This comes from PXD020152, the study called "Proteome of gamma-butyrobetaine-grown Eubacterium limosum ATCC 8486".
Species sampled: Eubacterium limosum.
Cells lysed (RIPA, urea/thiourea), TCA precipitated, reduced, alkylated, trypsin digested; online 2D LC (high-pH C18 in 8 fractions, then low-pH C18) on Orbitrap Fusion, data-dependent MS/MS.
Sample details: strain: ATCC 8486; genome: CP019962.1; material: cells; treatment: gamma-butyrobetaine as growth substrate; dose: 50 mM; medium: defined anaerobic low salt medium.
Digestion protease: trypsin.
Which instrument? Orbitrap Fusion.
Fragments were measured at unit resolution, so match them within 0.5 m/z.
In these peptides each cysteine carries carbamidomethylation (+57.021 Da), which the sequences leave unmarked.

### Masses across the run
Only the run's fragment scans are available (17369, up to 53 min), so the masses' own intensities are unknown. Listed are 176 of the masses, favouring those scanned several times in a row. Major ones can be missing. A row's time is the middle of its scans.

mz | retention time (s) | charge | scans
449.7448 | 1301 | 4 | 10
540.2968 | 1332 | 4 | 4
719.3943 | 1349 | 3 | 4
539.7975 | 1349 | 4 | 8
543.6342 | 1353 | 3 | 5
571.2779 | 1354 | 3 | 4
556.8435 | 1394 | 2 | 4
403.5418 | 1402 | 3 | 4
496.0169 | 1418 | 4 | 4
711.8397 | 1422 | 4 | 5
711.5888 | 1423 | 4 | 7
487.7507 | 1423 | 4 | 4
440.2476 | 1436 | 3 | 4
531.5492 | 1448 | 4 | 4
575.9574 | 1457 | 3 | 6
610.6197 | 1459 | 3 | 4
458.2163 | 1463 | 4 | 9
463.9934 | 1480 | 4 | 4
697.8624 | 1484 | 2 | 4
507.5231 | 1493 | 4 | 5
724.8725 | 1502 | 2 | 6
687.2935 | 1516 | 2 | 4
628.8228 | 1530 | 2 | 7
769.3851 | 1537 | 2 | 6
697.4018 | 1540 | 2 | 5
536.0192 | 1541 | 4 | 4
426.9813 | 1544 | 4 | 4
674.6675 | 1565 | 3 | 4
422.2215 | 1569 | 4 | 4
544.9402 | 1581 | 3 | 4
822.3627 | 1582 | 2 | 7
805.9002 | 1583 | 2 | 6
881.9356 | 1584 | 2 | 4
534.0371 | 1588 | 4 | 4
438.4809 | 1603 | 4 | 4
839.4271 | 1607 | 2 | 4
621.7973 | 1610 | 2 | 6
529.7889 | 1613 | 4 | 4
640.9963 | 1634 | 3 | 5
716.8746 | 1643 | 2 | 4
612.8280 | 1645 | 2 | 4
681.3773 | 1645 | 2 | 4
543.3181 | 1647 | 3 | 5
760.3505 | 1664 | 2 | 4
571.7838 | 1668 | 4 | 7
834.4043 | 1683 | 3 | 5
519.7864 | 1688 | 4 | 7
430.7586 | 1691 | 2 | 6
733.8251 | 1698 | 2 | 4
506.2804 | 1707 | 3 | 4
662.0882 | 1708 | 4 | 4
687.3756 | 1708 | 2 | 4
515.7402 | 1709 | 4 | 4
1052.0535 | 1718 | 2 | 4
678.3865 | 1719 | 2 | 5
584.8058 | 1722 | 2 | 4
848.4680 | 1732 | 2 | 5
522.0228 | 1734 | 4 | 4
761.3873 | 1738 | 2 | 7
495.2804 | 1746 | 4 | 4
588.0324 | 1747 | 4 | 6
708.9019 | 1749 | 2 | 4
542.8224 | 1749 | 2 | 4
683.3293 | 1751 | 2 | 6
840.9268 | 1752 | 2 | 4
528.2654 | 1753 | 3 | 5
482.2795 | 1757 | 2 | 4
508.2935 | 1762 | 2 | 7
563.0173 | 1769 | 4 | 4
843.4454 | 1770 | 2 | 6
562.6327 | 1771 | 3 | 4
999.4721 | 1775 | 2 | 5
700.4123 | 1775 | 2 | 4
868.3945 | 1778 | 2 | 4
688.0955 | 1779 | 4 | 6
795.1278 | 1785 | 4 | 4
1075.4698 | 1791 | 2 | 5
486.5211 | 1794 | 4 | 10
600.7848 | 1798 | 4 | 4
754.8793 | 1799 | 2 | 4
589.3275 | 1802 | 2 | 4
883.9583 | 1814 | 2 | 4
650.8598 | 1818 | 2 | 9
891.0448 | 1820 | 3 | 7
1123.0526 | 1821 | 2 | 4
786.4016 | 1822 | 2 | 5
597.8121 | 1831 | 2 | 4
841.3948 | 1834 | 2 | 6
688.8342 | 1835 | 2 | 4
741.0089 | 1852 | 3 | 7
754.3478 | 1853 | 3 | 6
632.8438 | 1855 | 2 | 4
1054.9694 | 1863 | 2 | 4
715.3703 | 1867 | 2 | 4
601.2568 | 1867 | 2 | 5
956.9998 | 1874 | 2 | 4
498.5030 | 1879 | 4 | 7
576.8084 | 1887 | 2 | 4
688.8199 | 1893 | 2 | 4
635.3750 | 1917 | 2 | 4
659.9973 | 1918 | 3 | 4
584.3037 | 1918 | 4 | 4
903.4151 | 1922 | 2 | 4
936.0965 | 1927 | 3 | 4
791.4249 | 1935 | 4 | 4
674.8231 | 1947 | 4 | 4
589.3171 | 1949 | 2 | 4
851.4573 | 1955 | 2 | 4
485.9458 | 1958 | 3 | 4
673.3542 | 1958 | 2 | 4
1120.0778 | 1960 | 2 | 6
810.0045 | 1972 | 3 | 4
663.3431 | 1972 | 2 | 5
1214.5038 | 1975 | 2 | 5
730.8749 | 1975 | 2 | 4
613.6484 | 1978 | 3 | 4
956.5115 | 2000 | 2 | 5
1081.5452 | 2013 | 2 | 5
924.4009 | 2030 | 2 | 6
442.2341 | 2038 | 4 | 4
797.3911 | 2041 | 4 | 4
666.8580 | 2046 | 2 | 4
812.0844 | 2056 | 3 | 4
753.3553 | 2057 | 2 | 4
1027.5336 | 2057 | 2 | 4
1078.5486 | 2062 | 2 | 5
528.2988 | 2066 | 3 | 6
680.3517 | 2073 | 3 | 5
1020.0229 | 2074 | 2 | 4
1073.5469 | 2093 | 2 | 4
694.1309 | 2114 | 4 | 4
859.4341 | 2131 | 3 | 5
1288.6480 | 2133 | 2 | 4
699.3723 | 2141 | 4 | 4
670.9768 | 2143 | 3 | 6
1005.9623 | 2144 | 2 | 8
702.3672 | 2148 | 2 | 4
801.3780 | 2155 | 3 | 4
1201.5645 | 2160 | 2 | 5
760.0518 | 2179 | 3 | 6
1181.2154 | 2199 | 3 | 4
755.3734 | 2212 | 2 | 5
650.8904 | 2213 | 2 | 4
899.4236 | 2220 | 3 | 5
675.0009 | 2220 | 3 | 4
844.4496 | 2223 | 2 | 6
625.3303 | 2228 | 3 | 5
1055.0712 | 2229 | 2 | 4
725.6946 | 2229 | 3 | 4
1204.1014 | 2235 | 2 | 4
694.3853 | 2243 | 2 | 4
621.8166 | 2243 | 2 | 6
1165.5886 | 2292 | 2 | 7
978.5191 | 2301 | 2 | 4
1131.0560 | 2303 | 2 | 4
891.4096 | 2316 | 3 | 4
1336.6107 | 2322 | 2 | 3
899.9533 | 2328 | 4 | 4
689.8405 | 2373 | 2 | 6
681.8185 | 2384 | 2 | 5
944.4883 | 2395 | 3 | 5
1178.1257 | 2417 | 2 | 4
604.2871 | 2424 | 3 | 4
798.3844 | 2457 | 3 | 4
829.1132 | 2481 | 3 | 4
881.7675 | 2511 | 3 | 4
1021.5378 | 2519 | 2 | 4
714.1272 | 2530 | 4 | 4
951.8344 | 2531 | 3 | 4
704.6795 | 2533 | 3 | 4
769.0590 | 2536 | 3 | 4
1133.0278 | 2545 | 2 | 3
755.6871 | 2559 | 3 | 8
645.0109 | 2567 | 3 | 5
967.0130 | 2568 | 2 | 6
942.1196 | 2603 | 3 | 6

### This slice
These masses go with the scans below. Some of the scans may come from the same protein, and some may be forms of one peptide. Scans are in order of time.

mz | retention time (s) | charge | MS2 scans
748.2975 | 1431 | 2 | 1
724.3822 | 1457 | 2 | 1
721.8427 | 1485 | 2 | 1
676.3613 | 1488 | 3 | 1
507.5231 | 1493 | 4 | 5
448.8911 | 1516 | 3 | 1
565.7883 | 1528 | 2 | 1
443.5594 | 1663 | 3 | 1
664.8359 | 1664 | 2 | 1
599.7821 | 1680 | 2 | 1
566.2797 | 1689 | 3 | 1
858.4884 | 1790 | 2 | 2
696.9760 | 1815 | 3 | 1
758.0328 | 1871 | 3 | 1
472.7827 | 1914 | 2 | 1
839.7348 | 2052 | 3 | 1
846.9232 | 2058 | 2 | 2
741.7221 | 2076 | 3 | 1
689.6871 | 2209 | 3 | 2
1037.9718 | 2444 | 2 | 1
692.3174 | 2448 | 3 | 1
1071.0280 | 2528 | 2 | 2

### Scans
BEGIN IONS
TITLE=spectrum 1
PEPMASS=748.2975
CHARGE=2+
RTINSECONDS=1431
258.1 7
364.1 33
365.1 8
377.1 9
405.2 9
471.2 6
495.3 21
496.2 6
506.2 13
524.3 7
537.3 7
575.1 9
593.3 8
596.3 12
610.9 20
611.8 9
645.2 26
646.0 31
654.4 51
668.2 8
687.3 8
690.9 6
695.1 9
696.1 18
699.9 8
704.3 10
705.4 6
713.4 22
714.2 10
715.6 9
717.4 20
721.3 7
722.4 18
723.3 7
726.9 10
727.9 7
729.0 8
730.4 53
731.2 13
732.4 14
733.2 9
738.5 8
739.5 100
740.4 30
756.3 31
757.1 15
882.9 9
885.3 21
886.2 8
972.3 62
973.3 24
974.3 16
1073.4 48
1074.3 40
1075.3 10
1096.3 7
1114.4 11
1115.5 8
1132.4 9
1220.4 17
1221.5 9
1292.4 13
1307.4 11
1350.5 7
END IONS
Assigned peaks:
364.1  y(3) +CGK
495.3  y(4) +M
596.3  y(5) +T
756.3  y(6) +C
885.3  y(7) +E
972.3  y(8) +S
1073.4  y(9) +T
537.3  y(9)^2
1220.4  y(10) +F
610.9  y(10)^2
1307.4  y(11) +S
654.4  y(11)^2
524.3  b(5)
1132.4  b(10)
1292.4  b(11) +C
258.1  b(3)-18
405.2  b(4)-18
506.2  b(5)-18
593.3  b(6)-18
1114.4  b(10)-18
739.5  parent-18^2
365.1  y(3) iso1
757.1  y(6) iso1
886.2  y(7) iso1
973.3  y(8) iso1
1074.3  y(9) iso1
1115.5  b(10)-18 iso1
1221.5  y(10) iso1
Top hit: STSFTSECTMCGK [99%]
Protein: Phosphomethylpyrimidine synthase (B2M23_05590, A0AAC9QT29)

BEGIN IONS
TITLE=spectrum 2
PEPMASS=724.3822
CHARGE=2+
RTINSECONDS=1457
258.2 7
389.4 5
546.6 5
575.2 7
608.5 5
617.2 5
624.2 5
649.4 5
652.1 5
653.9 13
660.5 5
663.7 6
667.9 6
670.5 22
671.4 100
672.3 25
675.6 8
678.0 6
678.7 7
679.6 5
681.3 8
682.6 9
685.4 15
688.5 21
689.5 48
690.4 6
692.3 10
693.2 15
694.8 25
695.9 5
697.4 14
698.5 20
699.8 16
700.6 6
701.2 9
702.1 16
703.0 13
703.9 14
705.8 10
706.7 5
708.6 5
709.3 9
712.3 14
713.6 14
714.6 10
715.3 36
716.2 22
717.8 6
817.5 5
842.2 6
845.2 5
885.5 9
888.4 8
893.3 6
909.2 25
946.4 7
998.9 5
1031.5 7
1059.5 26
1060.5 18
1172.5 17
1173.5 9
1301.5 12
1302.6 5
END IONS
Assigned peaks:
946.4  b(8)
1059.5  b(9) +L
1172.5  b(10) +I
1301.5  b(11) +E
1031.5  a(9)
715.3  parent-18^2
1060.5  b(9) iso1
1173.5  b(10) iso1
1302.6  b(11) iso1
Top hit: RTTEICQGLIEK [90%]
Protein: Glycerol kinase (glpK, A0AAC9QXC0)

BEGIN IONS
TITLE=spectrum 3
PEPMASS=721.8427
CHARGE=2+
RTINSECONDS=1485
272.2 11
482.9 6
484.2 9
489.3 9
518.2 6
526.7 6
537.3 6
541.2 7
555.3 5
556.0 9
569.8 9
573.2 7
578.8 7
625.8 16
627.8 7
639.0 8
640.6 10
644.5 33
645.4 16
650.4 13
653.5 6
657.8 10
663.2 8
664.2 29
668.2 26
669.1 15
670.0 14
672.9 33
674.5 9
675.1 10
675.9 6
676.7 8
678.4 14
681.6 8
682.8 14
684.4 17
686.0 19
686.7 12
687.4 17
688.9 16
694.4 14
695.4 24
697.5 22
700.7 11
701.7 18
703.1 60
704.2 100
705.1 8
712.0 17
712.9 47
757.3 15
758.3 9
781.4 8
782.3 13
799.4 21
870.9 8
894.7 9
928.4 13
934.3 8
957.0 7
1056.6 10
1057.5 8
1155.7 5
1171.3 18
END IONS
Assigned peaks:
272.2  y(2) +PR
644.5  y(5) +EQD
757.3  y(6) +I
573.2  b(5)
799.4  b(7) +LI
928.4  b(8) +E
1171.3  b(10) +QD
484.2  b(4)-18
555.3  b(5)-18
556.0  b(5)-17
668.2  b(6)-18
781.4  b(7)-18
782.3  b(7)-17
1056.6  y(9) or b(9)
712.9  parent-18^2
645.4  y(5) iso1
758.3  y(6) iso1
Top hit: EEQDALIEQDPR [99%]
Protein: FAD/NAD(P)-binding oxidoreductase (B2M23_12000, A0AAC9QV26)

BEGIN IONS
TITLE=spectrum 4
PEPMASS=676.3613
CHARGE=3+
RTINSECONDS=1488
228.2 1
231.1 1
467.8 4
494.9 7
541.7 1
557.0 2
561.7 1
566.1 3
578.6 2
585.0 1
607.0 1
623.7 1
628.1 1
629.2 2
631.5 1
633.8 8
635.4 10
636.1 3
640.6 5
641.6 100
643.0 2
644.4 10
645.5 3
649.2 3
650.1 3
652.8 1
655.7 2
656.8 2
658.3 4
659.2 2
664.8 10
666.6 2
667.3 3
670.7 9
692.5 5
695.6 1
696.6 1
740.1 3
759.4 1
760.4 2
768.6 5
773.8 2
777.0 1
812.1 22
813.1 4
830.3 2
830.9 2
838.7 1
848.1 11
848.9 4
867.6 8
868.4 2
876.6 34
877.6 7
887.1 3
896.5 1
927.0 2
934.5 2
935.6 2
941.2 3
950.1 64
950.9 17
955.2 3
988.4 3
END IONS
Assigned peaks:
644.4  y(6)
740.1  y(13)^2
768.6  y(14)^2 +G
812.1  y(15)^2 +S
876.6  y(16)^2 +E
950.1  y(17)^2 +F
633.8  y(17)^3
692.5  b(12)^2
670.7  parent-18^3
645.5  y(6) iso1
Top hit: KFESGSLRPEHDSVVALR [99%]
Protein: DUF111 family protein (B2M23_11050, A0AAC9W3G2)

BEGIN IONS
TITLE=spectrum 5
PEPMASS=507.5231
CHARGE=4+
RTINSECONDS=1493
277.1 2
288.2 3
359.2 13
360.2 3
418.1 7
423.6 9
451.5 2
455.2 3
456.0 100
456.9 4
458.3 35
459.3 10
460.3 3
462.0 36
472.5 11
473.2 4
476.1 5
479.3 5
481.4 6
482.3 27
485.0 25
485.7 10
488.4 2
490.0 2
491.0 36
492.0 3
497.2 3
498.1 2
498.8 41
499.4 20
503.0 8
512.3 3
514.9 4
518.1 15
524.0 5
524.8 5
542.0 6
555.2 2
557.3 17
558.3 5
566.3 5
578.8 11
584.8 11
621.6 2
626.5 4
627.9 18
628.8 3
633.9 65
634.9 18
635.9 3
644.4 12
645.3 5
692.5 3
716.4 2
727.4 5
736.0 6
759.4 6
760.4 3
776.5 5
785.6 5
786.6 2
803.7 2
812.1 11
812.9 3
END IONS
Same neutral mass as scan 4, at another charge and at about the same time. Shared peaks include scan 4's y(6), y(15)^2 and y(17)^3.
Assigned peaks:
288.2  y(2) +LR
359.2  y(3) +A
458.3  y(4) +V
557.3  y(5) +V
644.4  y(6) +S
812.1  y(15)^2
584.8  y(16)^3 +E
633.9  y(17)^3 +F
423.6  b(11)^3
462.0  b(12)^3 +D
491.0  b(13)^3 +S
360.2  y(3) iso1
459.3  y(4) iso1
558.3  y(5) iso1
645.3  y(6) iso1
Top hit: KFESGSLRPEHDSVVALR [99%]
Protein: DUF111 family protein (B2M23_11050, A0AAC9W3G2)

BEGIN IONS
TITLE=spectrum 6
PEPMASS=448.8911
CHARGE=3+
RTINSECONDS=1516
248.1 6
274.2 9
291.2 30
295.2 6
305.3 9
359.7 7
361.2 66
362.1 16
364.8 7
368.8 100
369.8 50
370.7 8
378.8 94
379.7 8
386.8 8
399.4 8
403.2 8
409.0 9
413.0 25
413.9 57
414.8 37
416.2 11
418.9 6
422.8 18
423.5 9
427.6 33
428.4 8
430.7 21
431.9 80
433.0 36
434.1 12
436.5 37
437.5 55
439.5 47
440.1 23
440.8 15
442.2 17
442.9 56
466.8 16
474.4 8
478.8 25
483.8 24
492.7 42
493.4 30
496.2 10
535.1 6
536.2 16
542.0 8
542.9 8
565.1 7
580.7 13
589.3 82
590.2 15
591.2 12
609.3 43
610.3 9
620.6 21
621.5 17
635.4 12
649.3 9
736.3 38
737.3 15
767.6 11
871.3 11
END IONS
Assigned peaks:
274.2  y(2) +VR
361.2  y(3) +S
474.4  y(4) +L
589.3  y(5) +D
295.2  y(5)^2
736.3  y(6) +M(+15.99)
368.8  y(6)^2
496.2  b(5)
609.3  b(6) +L
305.3  b(6)^2
378.8  b(7)^2 +M(+15.99)
871.3  b(8) +D
436.5  b(8)^2
492.7  b(9)^2 +L
536.2  b(10)^2 +S
359.7  y(6)-18^2
483.8  b(9)-18^2
442.9  parent-18^3
362.1  y(3) iso1
590.2  y(5) iso1
610.3  b(6) iso1
737.3  y(6) iso1
Top hit: AHADTLM(+15.99)DLSVR [60%]; else AHADTIM(+15.99)DLSVR [35%]
Leucine and isoleucine cannot be told apart here.
Protein: Phosphomethylpyrimidine synthase (B2M23_05590, A0AAC9QT29)

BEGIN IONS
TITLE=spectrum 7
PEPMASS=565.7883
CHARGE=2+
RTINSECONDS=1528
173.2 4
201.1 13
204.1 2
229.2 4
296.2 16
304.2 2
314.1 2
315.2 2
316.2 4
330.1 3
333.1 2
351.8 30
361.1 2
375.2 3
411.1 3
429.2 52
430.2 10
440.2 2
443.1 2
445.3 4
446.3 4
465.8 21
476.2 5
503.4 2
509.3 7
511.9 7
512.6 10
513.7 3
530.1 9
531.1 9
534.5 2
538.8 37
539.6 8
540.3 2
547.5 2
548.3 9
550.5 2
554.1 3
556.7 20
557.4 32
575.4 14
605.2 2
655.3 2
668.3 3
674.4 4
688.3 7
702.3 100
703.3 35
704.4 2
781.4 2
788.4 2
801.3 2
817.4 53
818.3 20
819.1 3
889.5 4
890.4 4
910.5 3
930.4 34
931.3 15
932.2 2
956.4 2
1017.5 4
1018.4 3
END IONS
Assigned peaks:
304.2  y(2) +ER
375.2  y(3) +A
476.2  y(4) +T
702.3  y(6) +PE
351.8  y(6)^2
817.4  y(7) +D
930.4  y(8) +I
465.8  y(8)^2
1017.5  y(9) +S
201.1  b(2) +LS
314.1  b(3) +I
429.2  b(4) +D
655.3  b(6) +PE
956.4  b(9) +TAE
296.2  b(3)-18
411.1  b(4)-18
173.2  a(2)
556.7  parent-18^2
430.2  b(4) iso1
703.3  y(6) iso1
818.3  y(7) iso1
931.3  y(8) iso1
1018.4  y(9) iso1
Top hit: LSIDPETAER [99%]
Protein: Phosphomethylpyrimidine synthase (B2M23_05590, A0AAC9QT29)

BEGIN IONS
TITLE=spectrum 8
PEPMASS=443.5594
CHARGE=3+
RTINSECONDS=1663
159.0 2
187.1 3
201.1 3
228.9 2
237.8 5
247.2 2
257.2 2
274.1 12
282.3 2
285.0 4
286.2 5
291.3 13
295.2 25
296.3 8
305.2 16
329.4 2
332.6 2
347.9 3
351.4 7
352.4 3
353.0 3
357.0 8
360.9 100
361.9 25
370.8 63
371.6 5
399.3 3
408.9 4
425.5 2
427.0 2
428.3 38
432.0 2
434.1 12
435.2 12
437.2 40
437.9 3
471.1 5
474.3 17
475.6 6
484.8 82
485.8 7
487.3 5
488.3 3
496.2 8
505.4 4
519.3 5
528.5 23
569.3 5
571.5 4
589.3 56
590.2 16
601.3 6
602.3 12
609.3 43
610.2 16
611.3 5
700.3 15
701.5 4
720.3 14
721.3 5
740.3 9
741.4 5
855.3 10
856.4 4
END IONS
Assigned peaks:
274.1  y(2) +VR
474.3  y(4) +LS
589.3  y(5) +D
295.2  y(5)^2
720.3  y(6) +M
360.9  y(6)^2
496.2  b(5)
609.3  b(6) +L
305.2  b(6)^2
740.3  b(7) +M
370.8  b(7)^2
855.3  b(8) +D
428.3  b(8)^2
484.8  b(9)^2 +L
528.5  b(10)^2 +S
437.2  parent-18^3
590.2  y(5) iso1
610.2  b(6) iso1
721.3  y(6) iso1
741.4  b(7) iso1
856.4  b(8) iso1
Top hit: AHADTLMDLSVR [60%]; else AHADTIMDLSVR [35%]
Leucine and isoleucine cannot be told apart here.
Protein: Phosphomethylpyrimidine synthase (B2M23_05590, A0AAC9QT29)

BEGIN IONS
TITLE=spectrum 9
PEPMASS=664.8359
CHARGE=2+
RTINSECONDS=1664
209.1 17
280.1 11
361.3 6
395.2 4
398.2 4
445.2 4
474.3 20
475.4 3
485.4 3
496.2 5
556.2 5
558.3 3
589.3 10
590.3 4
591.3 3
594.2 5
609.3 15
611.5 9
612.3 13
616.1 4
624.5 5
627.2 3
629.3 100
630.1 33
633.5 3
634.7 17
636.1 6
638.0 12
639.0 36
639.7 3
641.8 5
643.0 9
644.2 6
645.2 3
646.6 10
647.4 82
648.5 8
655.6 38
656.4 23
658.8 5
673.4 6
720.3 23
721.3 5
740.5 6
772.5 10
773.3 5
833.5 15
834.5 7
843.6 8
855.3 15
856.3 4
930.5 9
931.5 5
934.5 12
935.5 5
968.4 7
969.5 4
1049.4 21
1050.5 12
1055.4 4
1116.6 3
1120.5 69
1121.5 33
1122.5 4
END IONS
Assigned peaks:
361.3  y(3) +SVR
474.3  y(4) +L
589.3  y(5) +D
720.3  y(6) +M
833.5  y(7) +L
934.5  y(8) +T
1049.4  y(9) +D
1120.5  y(10) +A
629.3  y(11)^2 +H
209.1  b(2) +AH
280.1  b(3) +A
395.2  b(4) +D
496.2  b(5) +T
609.3  b(6) +L
740.5  b(7) +M
855.3  b(8) +D
968.4  b(9) +L
1055.4  b(10) +S
655.6  parent-18^2
475.4  y(4) iso1
590.3  y(5) iso1
721.3  y(6) iso1
834.5  y(7) iso1
856.3  b(8) iso1
935.5  y(8) iso1
969.5  b(9) iso1
1050.5  y(9) iso1
1121.5  y(10) iso1
Top hit: AHADTLMDLSVR [60%]; else AHADTIMDLSVR [35%]
Leucine and isoleucine cannot be told apart here.
Protein: Phosphomethylpyrimidine synthase (B2M23_05590, A0AAC9QT29)

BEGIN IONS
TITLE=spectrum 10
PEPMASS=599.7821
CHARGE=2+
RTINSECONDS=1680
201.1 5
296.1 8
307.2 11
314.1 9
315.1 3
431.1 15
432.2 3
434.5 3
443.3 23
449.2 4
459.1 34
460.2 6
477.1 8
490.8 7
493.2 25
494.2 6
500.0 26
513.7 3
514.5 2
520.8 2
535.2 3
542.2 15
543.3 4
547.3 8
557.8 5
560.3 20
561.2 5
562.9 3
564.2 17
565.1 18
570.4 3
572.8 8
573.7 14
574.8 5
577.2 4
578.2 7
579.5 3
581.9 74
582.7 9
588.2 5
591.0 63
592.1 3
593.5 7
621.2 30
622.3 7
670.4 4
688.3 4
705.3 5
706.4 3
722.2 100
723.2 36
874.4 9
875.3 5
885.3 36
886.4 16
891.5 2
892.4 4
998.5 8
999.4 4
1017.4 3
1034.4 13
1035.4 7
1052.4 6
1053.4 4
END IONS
Assigned peaks:
307.2  y(2) +CK
493.2  y(3) +W
621.2  y(4) +Q
722.2  y(5) +T
885.3  y(6) +Y
443.3  y(6)^2
998.5  y(7) +L
500.0  y(7)^2
535.2  y(8)^2 +A
201.1  b(2) +EA
314.1  b(3) +L
477.1  b(4) +Y
578.2  b(5) +T
892.4  b(7) +QW
1052.4  b(8) +C
705.3  y(5)-17
296.1  b(3)-18
459.1  b(4)-18
560.3  b(5)-18
688.3  b(6)-18
874.4  b(7)-18
1034.4  b(8)-18
449.2  a(4)
591.0  parent-18^2
460.2  b(4)-18 iso1
494.2  y(3) iso1
561.2  b(5)-18 iso1
622.3  y(4) iso1
723.2  y(5) iso1
886.4  y(6) iso1
999.4  y(7) iso1
1053.4  b(8) iso1
Top hit: EALYTQWCK [99%]
Protein: Glycerol kinase (glpK, A0AAC9QXC0)

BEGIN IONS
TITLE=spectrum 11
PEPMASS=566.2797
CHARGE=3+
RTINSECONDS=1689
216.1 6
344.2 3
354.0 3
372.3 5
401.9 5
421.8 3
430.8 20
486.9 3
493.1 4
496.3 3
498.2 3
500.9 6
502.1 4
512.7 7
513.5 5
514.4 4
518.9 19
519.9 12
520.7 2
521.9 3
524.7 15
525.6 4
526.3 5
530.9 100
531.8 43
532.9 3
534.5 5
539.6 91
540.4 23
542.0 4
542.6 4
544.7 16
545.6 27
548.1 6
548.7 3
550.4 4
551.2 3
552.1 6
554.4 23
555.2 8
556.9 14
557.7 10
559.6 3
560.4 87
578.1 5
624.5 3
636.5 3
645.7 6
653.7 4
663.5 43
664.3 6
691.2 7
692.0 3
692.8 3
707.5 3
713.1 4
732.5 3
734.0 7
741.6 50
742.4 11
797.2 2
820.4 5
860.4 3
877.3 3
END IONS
Assigned peaks:
578.1  y(4)
877.3  y(7) +SIV
663.5  y(11)^2
741.6  y(13)^2 +GV
216.1  b(2) +NT
372.3  b(4) +GV
820.4  b(8)
Top hit: NTGVPVHN(+0.98)SIVWGCR [90%]
Protein: Glycerol kinase (glpK, A0AAC9QXC0)

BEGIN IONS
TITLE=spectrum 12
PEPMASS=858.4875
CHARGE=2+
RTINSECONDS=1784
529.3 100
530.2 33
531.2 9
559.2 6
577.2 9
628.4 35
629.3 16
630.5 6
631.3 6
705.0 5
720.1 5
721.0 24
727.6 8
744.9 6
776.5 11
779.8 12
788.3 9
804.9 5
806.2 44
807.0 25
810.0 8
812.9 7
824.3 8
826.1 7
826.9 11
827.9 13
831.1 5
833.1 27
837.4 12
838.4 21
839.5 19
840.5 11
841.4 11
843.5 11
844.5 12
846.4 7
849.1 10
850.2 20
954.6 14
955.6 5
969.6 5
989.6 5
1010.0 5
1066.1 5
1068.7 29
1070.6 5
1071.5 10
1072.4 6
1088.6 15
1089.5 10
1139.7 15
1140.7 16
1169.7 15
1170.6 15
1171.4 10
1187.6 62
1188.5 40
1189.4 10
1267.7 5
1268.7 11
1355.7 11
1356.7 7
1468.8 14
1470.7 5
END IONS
Assigned peaks:
529.3  y(5)
628.4  y(6) +V
954.6  y(9) +VQV
1068.7  y(10) +N
1139.7  y(11) +A
577.2  b(6)
989.6  b(10)
1088.6  b(11) +V
1187.6  b(12) +V
1355.7  b(14) +PA
1468.8  b(15) +I
559.2  b(6)-18
844.5  b(9)-17
1070.6  b(11)-18
1071.5  b(11)-17
1169.7  b(12)-18
1170.6  b(12)-17
530.2  y(5) iso1
629.3  y(6) iso1
955.6  y(9) iso1
1072.4  b(11)-17 iso1
1089.5  b(11) iso1
1188.5  b(12) iso1
1356.7  b(14) iso1
Top hit: LYTAGAANVQVVPAITK [99%]
Protein: DUF111 family protein (B2M23_11050, A0AAC9W3G2)

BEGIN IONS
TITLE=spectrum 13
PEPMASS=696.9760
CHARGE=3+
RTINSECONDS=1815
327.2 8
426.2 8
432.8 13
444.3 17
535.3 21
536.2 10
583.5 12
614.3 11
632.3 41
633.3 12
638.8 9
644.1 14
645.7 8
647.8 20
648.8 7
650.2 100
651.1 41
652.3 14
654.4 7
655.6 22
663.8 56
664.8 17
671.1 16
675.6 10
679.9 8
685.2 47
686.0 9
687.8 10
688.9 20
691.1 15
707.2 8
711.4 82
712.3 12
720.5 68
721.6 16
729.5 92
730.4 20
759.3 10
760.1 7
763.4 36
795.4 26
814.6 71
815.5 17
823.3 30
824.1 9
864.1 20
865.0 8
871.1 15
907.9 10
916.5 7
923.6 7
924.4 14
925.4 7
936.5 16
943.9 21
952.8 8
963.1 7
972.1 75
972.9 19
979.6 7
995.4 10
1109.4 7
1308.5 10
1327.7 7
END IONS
Assigned peaks:
535.3  y(5)
650.2  y(6) +D
763.4  y(7) +I
432.8  y(8)^2 +T
979.6  y(9) +D
583.5  y(11)^2 +AD
647.8  y(12)^2 +E
729.5  y(13)^2 +Y
823.3  y(15)^2 +GM
916.5  y(17)^2 +SV
444.3  b(5)
632.3  b(7) +GM
795.4  b(8) +Y
924.4  b(9) +E
663.8  b(13)^2
720.5  b(14)^2 +I
871.1  b(17)^2 +DGE
936.5  b(18)^2 +M
972.1  b(19)^2 +A
638.8  y(12)-18^2
814.6  y(15)-18^2
327.2  b(4)-18
426.2  b(5)-18
614.3  b(7)-18
711.4  b(14)-18^2
963.1  b(19)-18^2
995.4  b(10) or y(19)^2
691.1  parent-18^3
536.2  y(5) iso1
651.1  y(6) iso1
925.4  b(9) iso1
Top hit: VSASVGMYEADDTIDGEMAK [99%]
Protein: Phosphomethylpyrimidine synthase (B2M23_05590, A0AAC9QT29)

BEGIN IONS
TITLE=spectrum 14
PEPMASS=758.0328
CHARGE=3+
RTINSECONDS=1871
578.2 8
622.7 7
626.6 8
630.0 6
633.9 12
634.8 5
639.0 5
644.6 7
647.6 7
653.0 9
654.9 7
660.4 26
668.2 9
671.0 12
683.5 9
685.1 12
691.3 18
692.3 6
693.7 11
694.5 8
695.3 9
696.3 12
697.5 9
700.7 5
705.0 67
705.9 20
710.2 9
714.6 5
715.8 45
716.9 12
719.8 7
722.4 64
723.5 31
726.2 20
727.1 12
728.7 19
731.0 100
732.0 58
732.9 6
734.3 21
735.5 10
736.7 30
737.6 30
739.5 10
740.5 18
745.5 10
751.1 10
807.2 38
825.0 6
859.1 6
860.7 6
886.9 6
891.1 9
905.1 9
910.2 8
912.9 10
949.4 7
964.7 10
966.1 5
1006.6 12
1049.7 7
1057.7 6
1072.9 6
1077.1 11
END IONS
Assigned peaks:
660.4  y(6)
715.8  y(18)^3
691.3  b(11)^2
807.2  b(13)^2 +CA
912.9  b(15)^2 +PD
1049.7  b(18)^2 +SAD
633.9  y(11)^2 or b(10)^2
1006.6  b(8) or y(9)
Top hit: KNRPSYLFFIDCAPDSADR [99%]
Protein: DUF111 family protein (B2M23_11050, A0AAC9W3G2)

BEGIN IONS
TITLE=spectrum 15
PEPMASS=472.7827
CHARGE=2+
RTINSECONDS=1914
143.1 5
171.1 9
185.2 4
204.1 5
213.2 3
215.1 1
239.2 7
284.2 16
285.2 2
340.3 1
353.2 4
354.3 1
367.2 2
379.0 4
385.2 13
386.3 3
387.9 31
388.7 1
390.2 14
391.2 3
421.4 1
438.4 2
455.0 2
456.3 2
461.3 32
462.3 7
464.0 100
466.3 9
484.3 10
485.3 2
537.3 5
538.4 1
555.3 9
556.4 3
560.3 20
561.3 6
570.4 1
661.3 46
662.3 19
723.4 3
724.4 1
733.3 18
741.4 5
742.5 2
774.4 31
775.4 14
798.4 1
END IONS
Assigned peaks:
204.1  y(2) +GK
390.2  y(3) +W
461.3  y(4) +A
560.3  y(5) +V
661.3  y(6) +T
774.4  y(7) +L
387.9  y(7)^2
171.1  b(2) +GL
284.2  b(3) +L
385.2  b(4) +T
484.3  b(5) +V
555.3  b(6) +A
741.4  b(7) +W
798.4  b(8) +G
367.2  b(4)-18
466.3  b(5)-18
537.3  b(6)-18
723.4  b(7)-18
143.1  a(2)
464.0  parent-18^2
386.3  b(4) iso1
391.2  y(3) iso1
462.3  y(4) iso1
485.3  b(5) iso1
538.4  b(6)-18 iso1
556.4  b(6) iso1
561.3  y(5) iso1
662.3  y(6) iso1
742.5  b(7) iso1
775.4  y(7) iso1
Top hit: GLLTVAWGK [99%]
Protein: Glycerol kinase (glpK, A0AAC9QXC0)

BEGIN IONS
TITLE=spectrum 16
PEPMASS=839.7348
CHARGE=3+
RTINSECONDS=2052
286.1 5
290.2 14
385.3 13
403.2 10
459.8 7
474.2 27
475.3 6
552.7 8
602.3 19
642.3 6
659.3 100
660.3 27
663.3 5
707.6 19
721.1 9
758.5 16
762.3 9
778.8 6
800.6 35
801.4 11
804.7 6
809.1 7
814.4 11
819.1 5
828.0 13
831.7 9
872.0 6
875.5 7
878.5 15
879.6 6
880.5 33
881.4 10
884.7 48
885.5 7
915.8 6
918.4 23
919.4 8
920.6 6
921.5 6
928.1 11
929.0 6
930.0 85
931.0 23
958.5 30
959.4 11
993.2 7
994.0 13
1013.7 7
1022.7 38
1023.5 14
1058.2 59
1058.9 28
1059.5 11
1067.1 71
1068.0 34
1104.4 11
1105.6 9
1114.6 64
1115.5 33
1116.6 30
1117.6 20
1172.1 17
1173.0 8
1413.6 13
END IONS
Assigned peaks:
290.2  y(2) +DR
403.2  y(3) +I
474.2  y(4) +A
602.3  y(5) +Q
659.3  y(6) +G
758.5  y(7) +V
918.4  y(8) +C
459.8  y(8)^2
1104.4  y(10) +GE
552.7  y(10)^2
778.8  y(14)^2
814.4  y(15)^2 +A
878.5  y(16)^2 +Q
928.1  y(17)^2 +V
994.0  y(18)^2 +M
1067.1  y(19)^2 +F
286.1  b(3) +DGL
385.3  b(4) +V
663.3  b(6) +FM
762.3  b(7) +V
1413.6  b(13)
707.6  b(13)^2
800.6  b(15)^2 +GE
880.5  b(16)^2 +C
930.0  b(17)^2 +V
958.5  b(18)^2 +G
1022.7  b(19)^2 +Q
1058.2  b(20)^2 +A
1114.6  b(21)^2 +I
1172.1  b(22)^2 +D
642.3  y(6)-17
1059.5  b(10)-17
475.3  y(4) iso1
660.3  y(6) iso1
919.4  y(8) iso1
1105.6  y(10) iso1
Top hit: DGLVFMVQADHLSGECVGQAIDR [99%]
Protein: DUF111 family protein (B2M23_11050, A0AAC9W3G2)

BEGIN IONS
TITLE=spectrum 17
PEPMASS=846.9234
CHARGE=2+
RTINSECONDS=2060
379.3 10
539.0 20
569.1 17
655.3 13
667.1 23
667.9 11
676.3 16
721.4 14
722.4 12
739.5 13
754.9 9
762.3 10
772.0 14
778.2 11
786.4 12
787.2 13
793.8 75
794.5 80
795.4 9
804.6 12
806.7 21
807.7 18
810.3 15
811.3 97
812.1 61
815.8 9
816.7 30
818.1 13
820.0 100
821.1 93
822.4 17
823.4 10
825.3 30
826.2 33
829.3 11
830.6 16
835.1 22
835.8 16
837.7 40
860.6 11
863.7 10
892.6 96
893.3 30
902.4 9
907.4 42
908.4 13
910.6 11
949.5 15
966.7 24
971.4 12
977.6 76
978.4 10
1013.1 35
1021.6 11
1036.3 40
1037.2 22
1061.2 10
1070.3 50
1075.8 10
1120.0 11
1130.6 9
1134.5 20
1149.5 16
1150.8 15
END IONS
Assigned peaks:
379.3  y(3) +FGR
907.4  y(9)
1036.3  y(10) +E
1149.5  y(11) +I
786.4  b(9)
971.4  b(12) +GGA
825.3  b(10)-18
837.7  parent-18^2
908.4  y(9) iso1
1037.2  y(10) iso1
Top hit: VAGMGGAIEGGAETLFGR [90%]
Protein: Protein-export membrane protein SecG (secG, A0A0U3FEV5)

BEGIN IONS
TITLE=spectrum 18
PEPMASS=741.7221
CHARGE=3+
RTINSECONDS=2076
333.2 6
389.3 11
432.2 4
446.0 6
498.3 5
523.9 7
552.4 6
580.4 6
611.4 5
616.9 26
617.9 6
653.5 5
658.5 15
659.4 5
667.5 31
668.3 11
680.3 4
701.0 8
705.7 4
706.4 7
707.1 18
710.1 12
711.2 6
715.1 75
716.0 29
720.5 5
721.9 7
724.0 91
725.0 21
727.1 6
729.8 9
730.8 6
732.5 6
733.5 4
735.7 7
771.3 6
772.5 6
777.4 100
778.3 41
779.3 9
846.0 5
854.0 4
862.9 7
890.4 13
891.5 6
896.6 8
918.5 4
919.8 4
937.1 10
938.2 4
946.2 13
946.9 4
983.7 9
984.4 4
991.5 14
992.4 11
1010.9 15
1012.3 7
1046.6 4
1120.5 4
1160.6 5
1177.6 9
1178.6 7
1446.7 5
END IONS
Assigned peaks:
333.2  y(3) +EGK
432.2  y(4) +V
680.3  y(6) +FT
777.4  y(7) +P
389.3  y(7)^2
890.4  y(8) +L
991.5  y(9) +T
1120.5  y(10) +E
1177.6  y(11) +G
653.5  y(12)^2 +Q
727.1  y(13)^2 +F
498.3  b(4)
611.4  b(5) +L
771.3  b(6) +C
918.5  b(7) +F
1046.6  b(8) +Q
523.9  b(8)^2
616.9  b(10)^2 +GE
667.5  b(11)^2 +T
1446.7  b(12) +L
724.0  b(12)^2
772.5  b(13)^2 +P
846.0  b(14)^2 +F
896.6  b(15)^2 +T
946.2  b(16)^2 +V
1010.9  b(17)^2 +E
1160.6  y(11)-17
658.5  b(11)-18^2
715.1  b(12)-18^2
937.1  b(16)-18^2
778.3  y(7) iso1
891.5  y(8) iso1
992.4  y(9) iso1
1178.6  y(11) iso1
Top hit: RLVELCFQGETLPFTVEGK [99%]
Protein: DUF111 family protein (B2M23_11050, A0AAC9W3G2)

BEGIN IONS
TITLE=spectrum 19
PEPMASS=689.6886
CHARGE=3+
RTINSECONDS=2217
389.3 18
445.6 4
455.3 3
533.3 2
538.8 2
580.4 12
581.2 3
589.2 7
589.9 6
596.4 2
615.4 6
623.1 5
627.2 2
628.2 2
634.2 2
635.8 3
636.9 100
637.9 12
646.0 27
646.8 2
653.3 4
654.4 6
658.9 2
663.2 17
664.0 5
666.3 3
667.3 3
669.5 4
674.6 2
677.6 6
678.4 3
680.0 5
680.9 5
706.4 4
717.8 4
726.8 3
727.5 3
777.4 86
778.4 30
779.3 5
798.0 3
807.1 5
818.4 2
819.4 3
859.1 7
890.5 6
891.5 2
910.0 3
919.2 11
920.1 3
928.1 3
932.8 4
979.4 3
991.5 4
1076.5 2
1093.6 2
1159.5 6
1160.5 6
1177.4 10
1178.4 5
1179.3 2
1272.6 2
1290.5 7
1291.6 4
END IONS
Relative to scan 18, this peptide measures about 156.10 Da lighter. The peaks in common include scan 18's y(7), y(7)^2, y(9), y(12)^2 and y(13)^2. Moved by the same mass, divided by the ion's charge: that scan's b(5) to 455.3 (b(4) here), b(6) to 615.4 (b(5) here), b(12) to 1290.5 (b(11) here), b(12)^2 to 646.0 (b(11)^2 here), b(15)^2 to 818.4 (b(14)^2 here).
Assigned peaks:
533.3  y(5)
777.4  y(7) +PF
389.3  y(7)^2
991.5  y(9) +TL
653.3  y(12)^2 +QGE
726.8  y(13)^2 +F
807.1  y(14)^2 +C
928.1  y(16)^2 +EL
455.3  b(4)
615.4  b(5) +C
1076.5  b(9)
1290.5  b(11) +TL
646.0  b(11)^2
818.4  b(14)^2 +PFT
663.2  y(6)-17
919.2  y(16)-18^2
636.9  b(11)-18^2
580.4  b(10)-18^2 or y(11)-18^2
1177.4  b(10) or y(11)
664.0  y(6)-17 iso1
778.4  y(7) iso1
1291.6  b(11) iso1
Top hit: LVELCFQGETLPFTVEGK [98%]
Protein: DUF111 family protein (B2M23_11050, A0AAC9W3G2)

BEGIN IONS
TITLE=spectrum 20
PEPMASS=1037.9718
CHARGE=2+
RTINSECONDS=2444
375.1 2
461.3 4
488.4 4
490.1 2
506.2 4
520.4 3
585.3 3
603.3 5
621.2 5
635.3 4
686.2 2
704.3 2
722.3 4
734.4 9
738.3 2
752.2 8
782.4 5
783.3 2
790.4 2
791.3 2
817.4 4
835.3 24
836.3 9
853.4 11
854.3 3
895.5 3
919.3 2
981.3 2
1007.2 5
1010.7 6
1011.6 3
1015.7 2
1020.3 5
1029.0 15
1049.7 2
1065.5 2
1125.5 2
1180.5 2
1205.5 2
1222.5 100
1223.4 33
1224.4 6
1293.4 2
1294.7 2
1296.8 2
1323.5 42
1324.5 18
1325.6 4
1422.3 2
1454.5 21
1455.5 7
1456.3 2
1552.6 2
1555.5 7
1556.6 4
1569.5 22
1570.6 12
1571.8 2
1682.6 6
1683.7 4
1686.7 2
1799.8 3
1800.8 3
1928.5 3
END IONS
Assigned peaks:
520.4  y(4)
635.3  y(5) +D
782.4  y(6) +F
895.5  y(7) +L
1222.5  y(10) +PDD
1323.5  y(11) +T
1454.5  y(12) +M
1569.5  y(13) +D
1682.6  y(14) +L
506.2  b(5)
621.2  b(6) +D
752.2  b(7) +M
853.4  b(8) +T
1065.5  b(10) +PD
1180.5  b(11) +D
1293.4  b(12) +L
1555.5  b(14) +FD
1686.7  b(15) +M
1799.8  b(16) +I
1552.6  y(13)-17
375.1  b(4)-18
488.4  b(5)-18
603.3  b(6)-18
734.4  b(7)-18
835.3  b(8)-18
1029.0  parent-18^2
783.3  y(6) iso1
836.3  b(8)-18 iso1
854.3  b(8) iso1
1223.4  y(10) iso1
1324.5  y(11) iso1
1455.5  y(12) iso1
1556.6  b(14) iso1
1570.6  y(13) iso1
1683.7  y(14) iso1
1800.8  b(16) iso1
Top hit: YGTALDMTPDDLFDMIEK [99%]
Protein: Phosphomethylpyrimidine synthase (B2M23_05590, A0AAC9QT29)

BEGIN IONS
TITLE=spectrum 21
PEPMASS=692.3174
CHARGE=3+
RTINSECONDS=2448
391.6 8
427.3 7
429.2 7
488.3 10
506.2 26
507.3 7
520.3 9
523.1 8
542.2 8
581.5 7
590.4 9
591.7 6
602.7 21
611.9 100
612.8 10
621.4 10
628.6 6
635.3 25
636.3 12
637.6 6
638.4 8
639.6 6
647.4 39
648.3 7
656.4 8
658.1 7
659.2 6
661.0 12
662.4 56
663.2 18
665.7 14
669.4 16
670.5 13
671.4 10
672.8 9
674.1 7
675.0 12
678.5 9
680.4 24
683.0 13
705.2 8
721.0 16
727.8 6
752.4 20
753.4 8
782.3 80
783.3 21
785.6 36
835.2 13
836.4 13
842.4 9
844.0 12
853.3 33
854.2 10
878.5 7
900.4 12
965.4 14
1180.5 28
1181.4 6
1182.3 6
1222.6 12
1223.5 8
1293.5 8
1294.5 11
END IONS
The same neutral mass as scan 20, at another charge and at about the same time. The peaks in common include that scan's b(7), b(8), b(11), b(12), y(4), y(5), y(6) and y(10).
Assigned peaks:
520.3  y(4)
635.3  y(5) +D
782.3  y(6) +F
1222.6  y(10)
611.9  y(10)^2
662.4  y(11)^2 +T
727.8  y(12)^2 +M
785.6  y(13)^2 +D
506.2  b(5)
621.4  b(6) +D
752.4  b(7) +M
853.3  b(8) +T
1180.5  b(11) +PDD
1293.5  b(12) +L
647.4  b(12)^2
721.0  b(13)^2 +F
844.0  b(15)^2 +DM
900.4  b(16)^2 +I
965.4  b(17)^2 +E
878.5  y(7)-17
488.3  b(5)-18
638.4  b(12)-18^2
507.3  b(5) iso1
636.3  y(5) iso1
753.4  b(7) iso1
783.3  y(6) iso1
854.2  b(8) iso1
1181.4  b(11) iso1
1223.5  y(10) iso1
Top hit: YGTALDMTPDDLFDMIEK [90%]
Protein: Phosphomethylpyrimidine synthase (B2M23_05590, A0AAC9QT29)

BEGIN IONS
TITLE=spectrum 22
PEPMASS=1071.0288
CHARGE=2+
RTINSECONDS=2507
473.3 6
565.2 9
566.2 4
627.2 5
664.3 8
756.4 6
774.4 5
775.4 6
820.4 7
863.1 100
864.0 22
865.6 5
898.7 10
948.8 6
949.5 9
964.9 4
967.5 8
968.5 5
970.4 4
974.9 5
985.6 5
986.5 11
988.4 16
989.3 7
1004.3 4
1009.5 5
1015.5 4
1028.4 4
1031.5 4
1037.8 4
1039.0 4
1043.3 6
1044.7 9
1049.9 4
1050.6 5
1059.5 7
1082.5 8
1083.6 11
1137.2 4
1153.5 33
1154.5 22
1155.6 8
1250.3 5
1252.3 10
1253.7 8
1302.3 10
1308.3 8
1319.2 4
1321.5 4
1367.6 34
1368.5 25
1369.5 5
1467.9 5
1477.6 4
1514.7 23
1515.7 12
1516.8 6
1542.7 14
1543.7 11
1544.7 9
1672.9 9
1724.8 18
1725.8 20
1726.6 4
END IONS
Assigned peaks:
774.4  y(6)
1367.6  b(13)
756.4  y(6)-18
970.4  y(8)-17
1514.7  y(13)-18
1368.5  b(13) iso1
1515.7  y(13)-18 iso1
Top hit: AHADTIMDLSVRGPIEEMR [30%]; else AHADTLMDLSVRGPIEEMR [30%]; else DETAPIFNVADFGVVGDVFK isolated at M+1 [20%]; else something unlisted [20%]
Protein: Phosphomethylpyrimidine synthase (B2M23_05590, A0AAC9QT29), if the peptide is right

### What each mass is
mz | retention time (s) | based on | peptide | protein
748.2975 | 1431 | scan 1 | STSFTSECTMCGK | Phosphomethylpyrimidine synthase (A0AAC9QT29)
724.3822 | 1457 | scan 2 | RTTEICQGLIEK | glpK
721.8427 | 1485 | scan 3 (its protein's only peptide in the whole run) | EEQDALIEQDPR | FAD/NAD(P)-binding oxidoreductase (A0AAC9QV26) (rests on one peptide)
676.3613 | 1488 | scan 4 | KFESGSLRPEHDSVVALR | DUF111 family protein (A0AAC9W3G2)
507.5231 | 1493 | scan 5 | KFESGSLRPEHDSVVALR | DUF111 family protein (A0AAC9W3G2)
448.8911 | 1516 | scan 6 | AHADTLM(+15.99)DLSVR (I or L uncertain) | Phosphomethylpyrimidine synthase (A0AAC9QT29)
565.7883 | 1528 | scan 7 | LSIDPETAER | Phosphomethylpyrimidine synthase (A0AAC9QT29)
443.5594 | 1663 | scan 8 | AHADTLMDLSVR (I or L uncertain) | Phosphomethylpyrimidine synthase (A0AAC9QT29)
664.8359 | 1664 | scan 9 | AHADTLMDLSVR (I or L uncertain) | Phosphomethylpyrimidine synthase (A0AAC9QT29)
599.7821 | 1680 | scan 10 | EALYTQWCK | glpK
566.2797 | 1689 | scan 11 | NTGVPVHN(+0.98)SIVWGCR | glpK
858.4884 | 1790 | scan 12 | LYTAGAANVQVVPAITK | DUF111 family protein (A0AAC9W3G2)
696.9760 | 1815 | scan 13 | VSASVGMYEADDTIDGEMAK | Phosphomethylpyrimidine synthase (A0AAC9QT29)
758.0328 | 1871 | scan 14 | KNRPSYLFFIDCAPDSADR | DUF111 family protein (A0AAC9W3G2)
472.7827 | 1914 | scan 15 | GLLTVAWGK | glpK
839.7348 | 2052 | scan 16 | DGLVFMVQADHLSGECVGQAIDR | DUF111 family protein (A0AAC9W3G2)
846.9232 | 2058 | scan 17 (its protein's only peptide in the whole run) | VAGMGGAIEGGAETLFGR | secG (rests on one peptide)
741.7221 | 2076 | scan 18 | RLVELCFQGETLPFTVEGK | DUF111 family protein (A0AAC9W3G2)
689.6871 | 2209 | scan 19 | LVELCFQGETLPFTVEGK | DUF111 family protein (A0AAC9W3G2)
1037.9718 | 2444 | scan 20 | YGTALDMTPDDLFDMIEK | Phosphomethylpyrimidine synthase (A0AAC9QT29)
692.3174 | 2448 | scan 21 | YGTALDMTPDDLFDMIEK | Phosphomethylpyrimidine synthase (A0AAC9QT29)
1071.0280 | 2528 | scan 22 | AHADTIMDLSVRGPIEEMR (only a guess) | Phosphomethylpyrimidine synthase (A0AAC9QT29), if the peptide is right

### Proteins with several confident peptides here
- Scans 1, 6, 7, 8, 9, 13, 20 and 21: 5 peptides of Phosphomethylpyrimidine synthase (B2M23_05590, A0AAC9QT29). These scans cover residues 62-81, 88-99, 133-150, 386-395 and 401-413 of its 427 residues. Scan 22 may belong here too.
- Scans 2, 10, 11 and 15: 4 peptides of Glycerol kinase (glpK, A0AAC9QXC0). These scans cover residues 91-117, 283-291 and 477-485 of its 494 residues.
- Scans 4, 5, 12, 14, 16, 18 and 19: 6 peptides of DUF111 family protein (B2M23_11050, A0AAC9W3G2). These scans cover residues 7-65 and 96-132 of its 166 residues.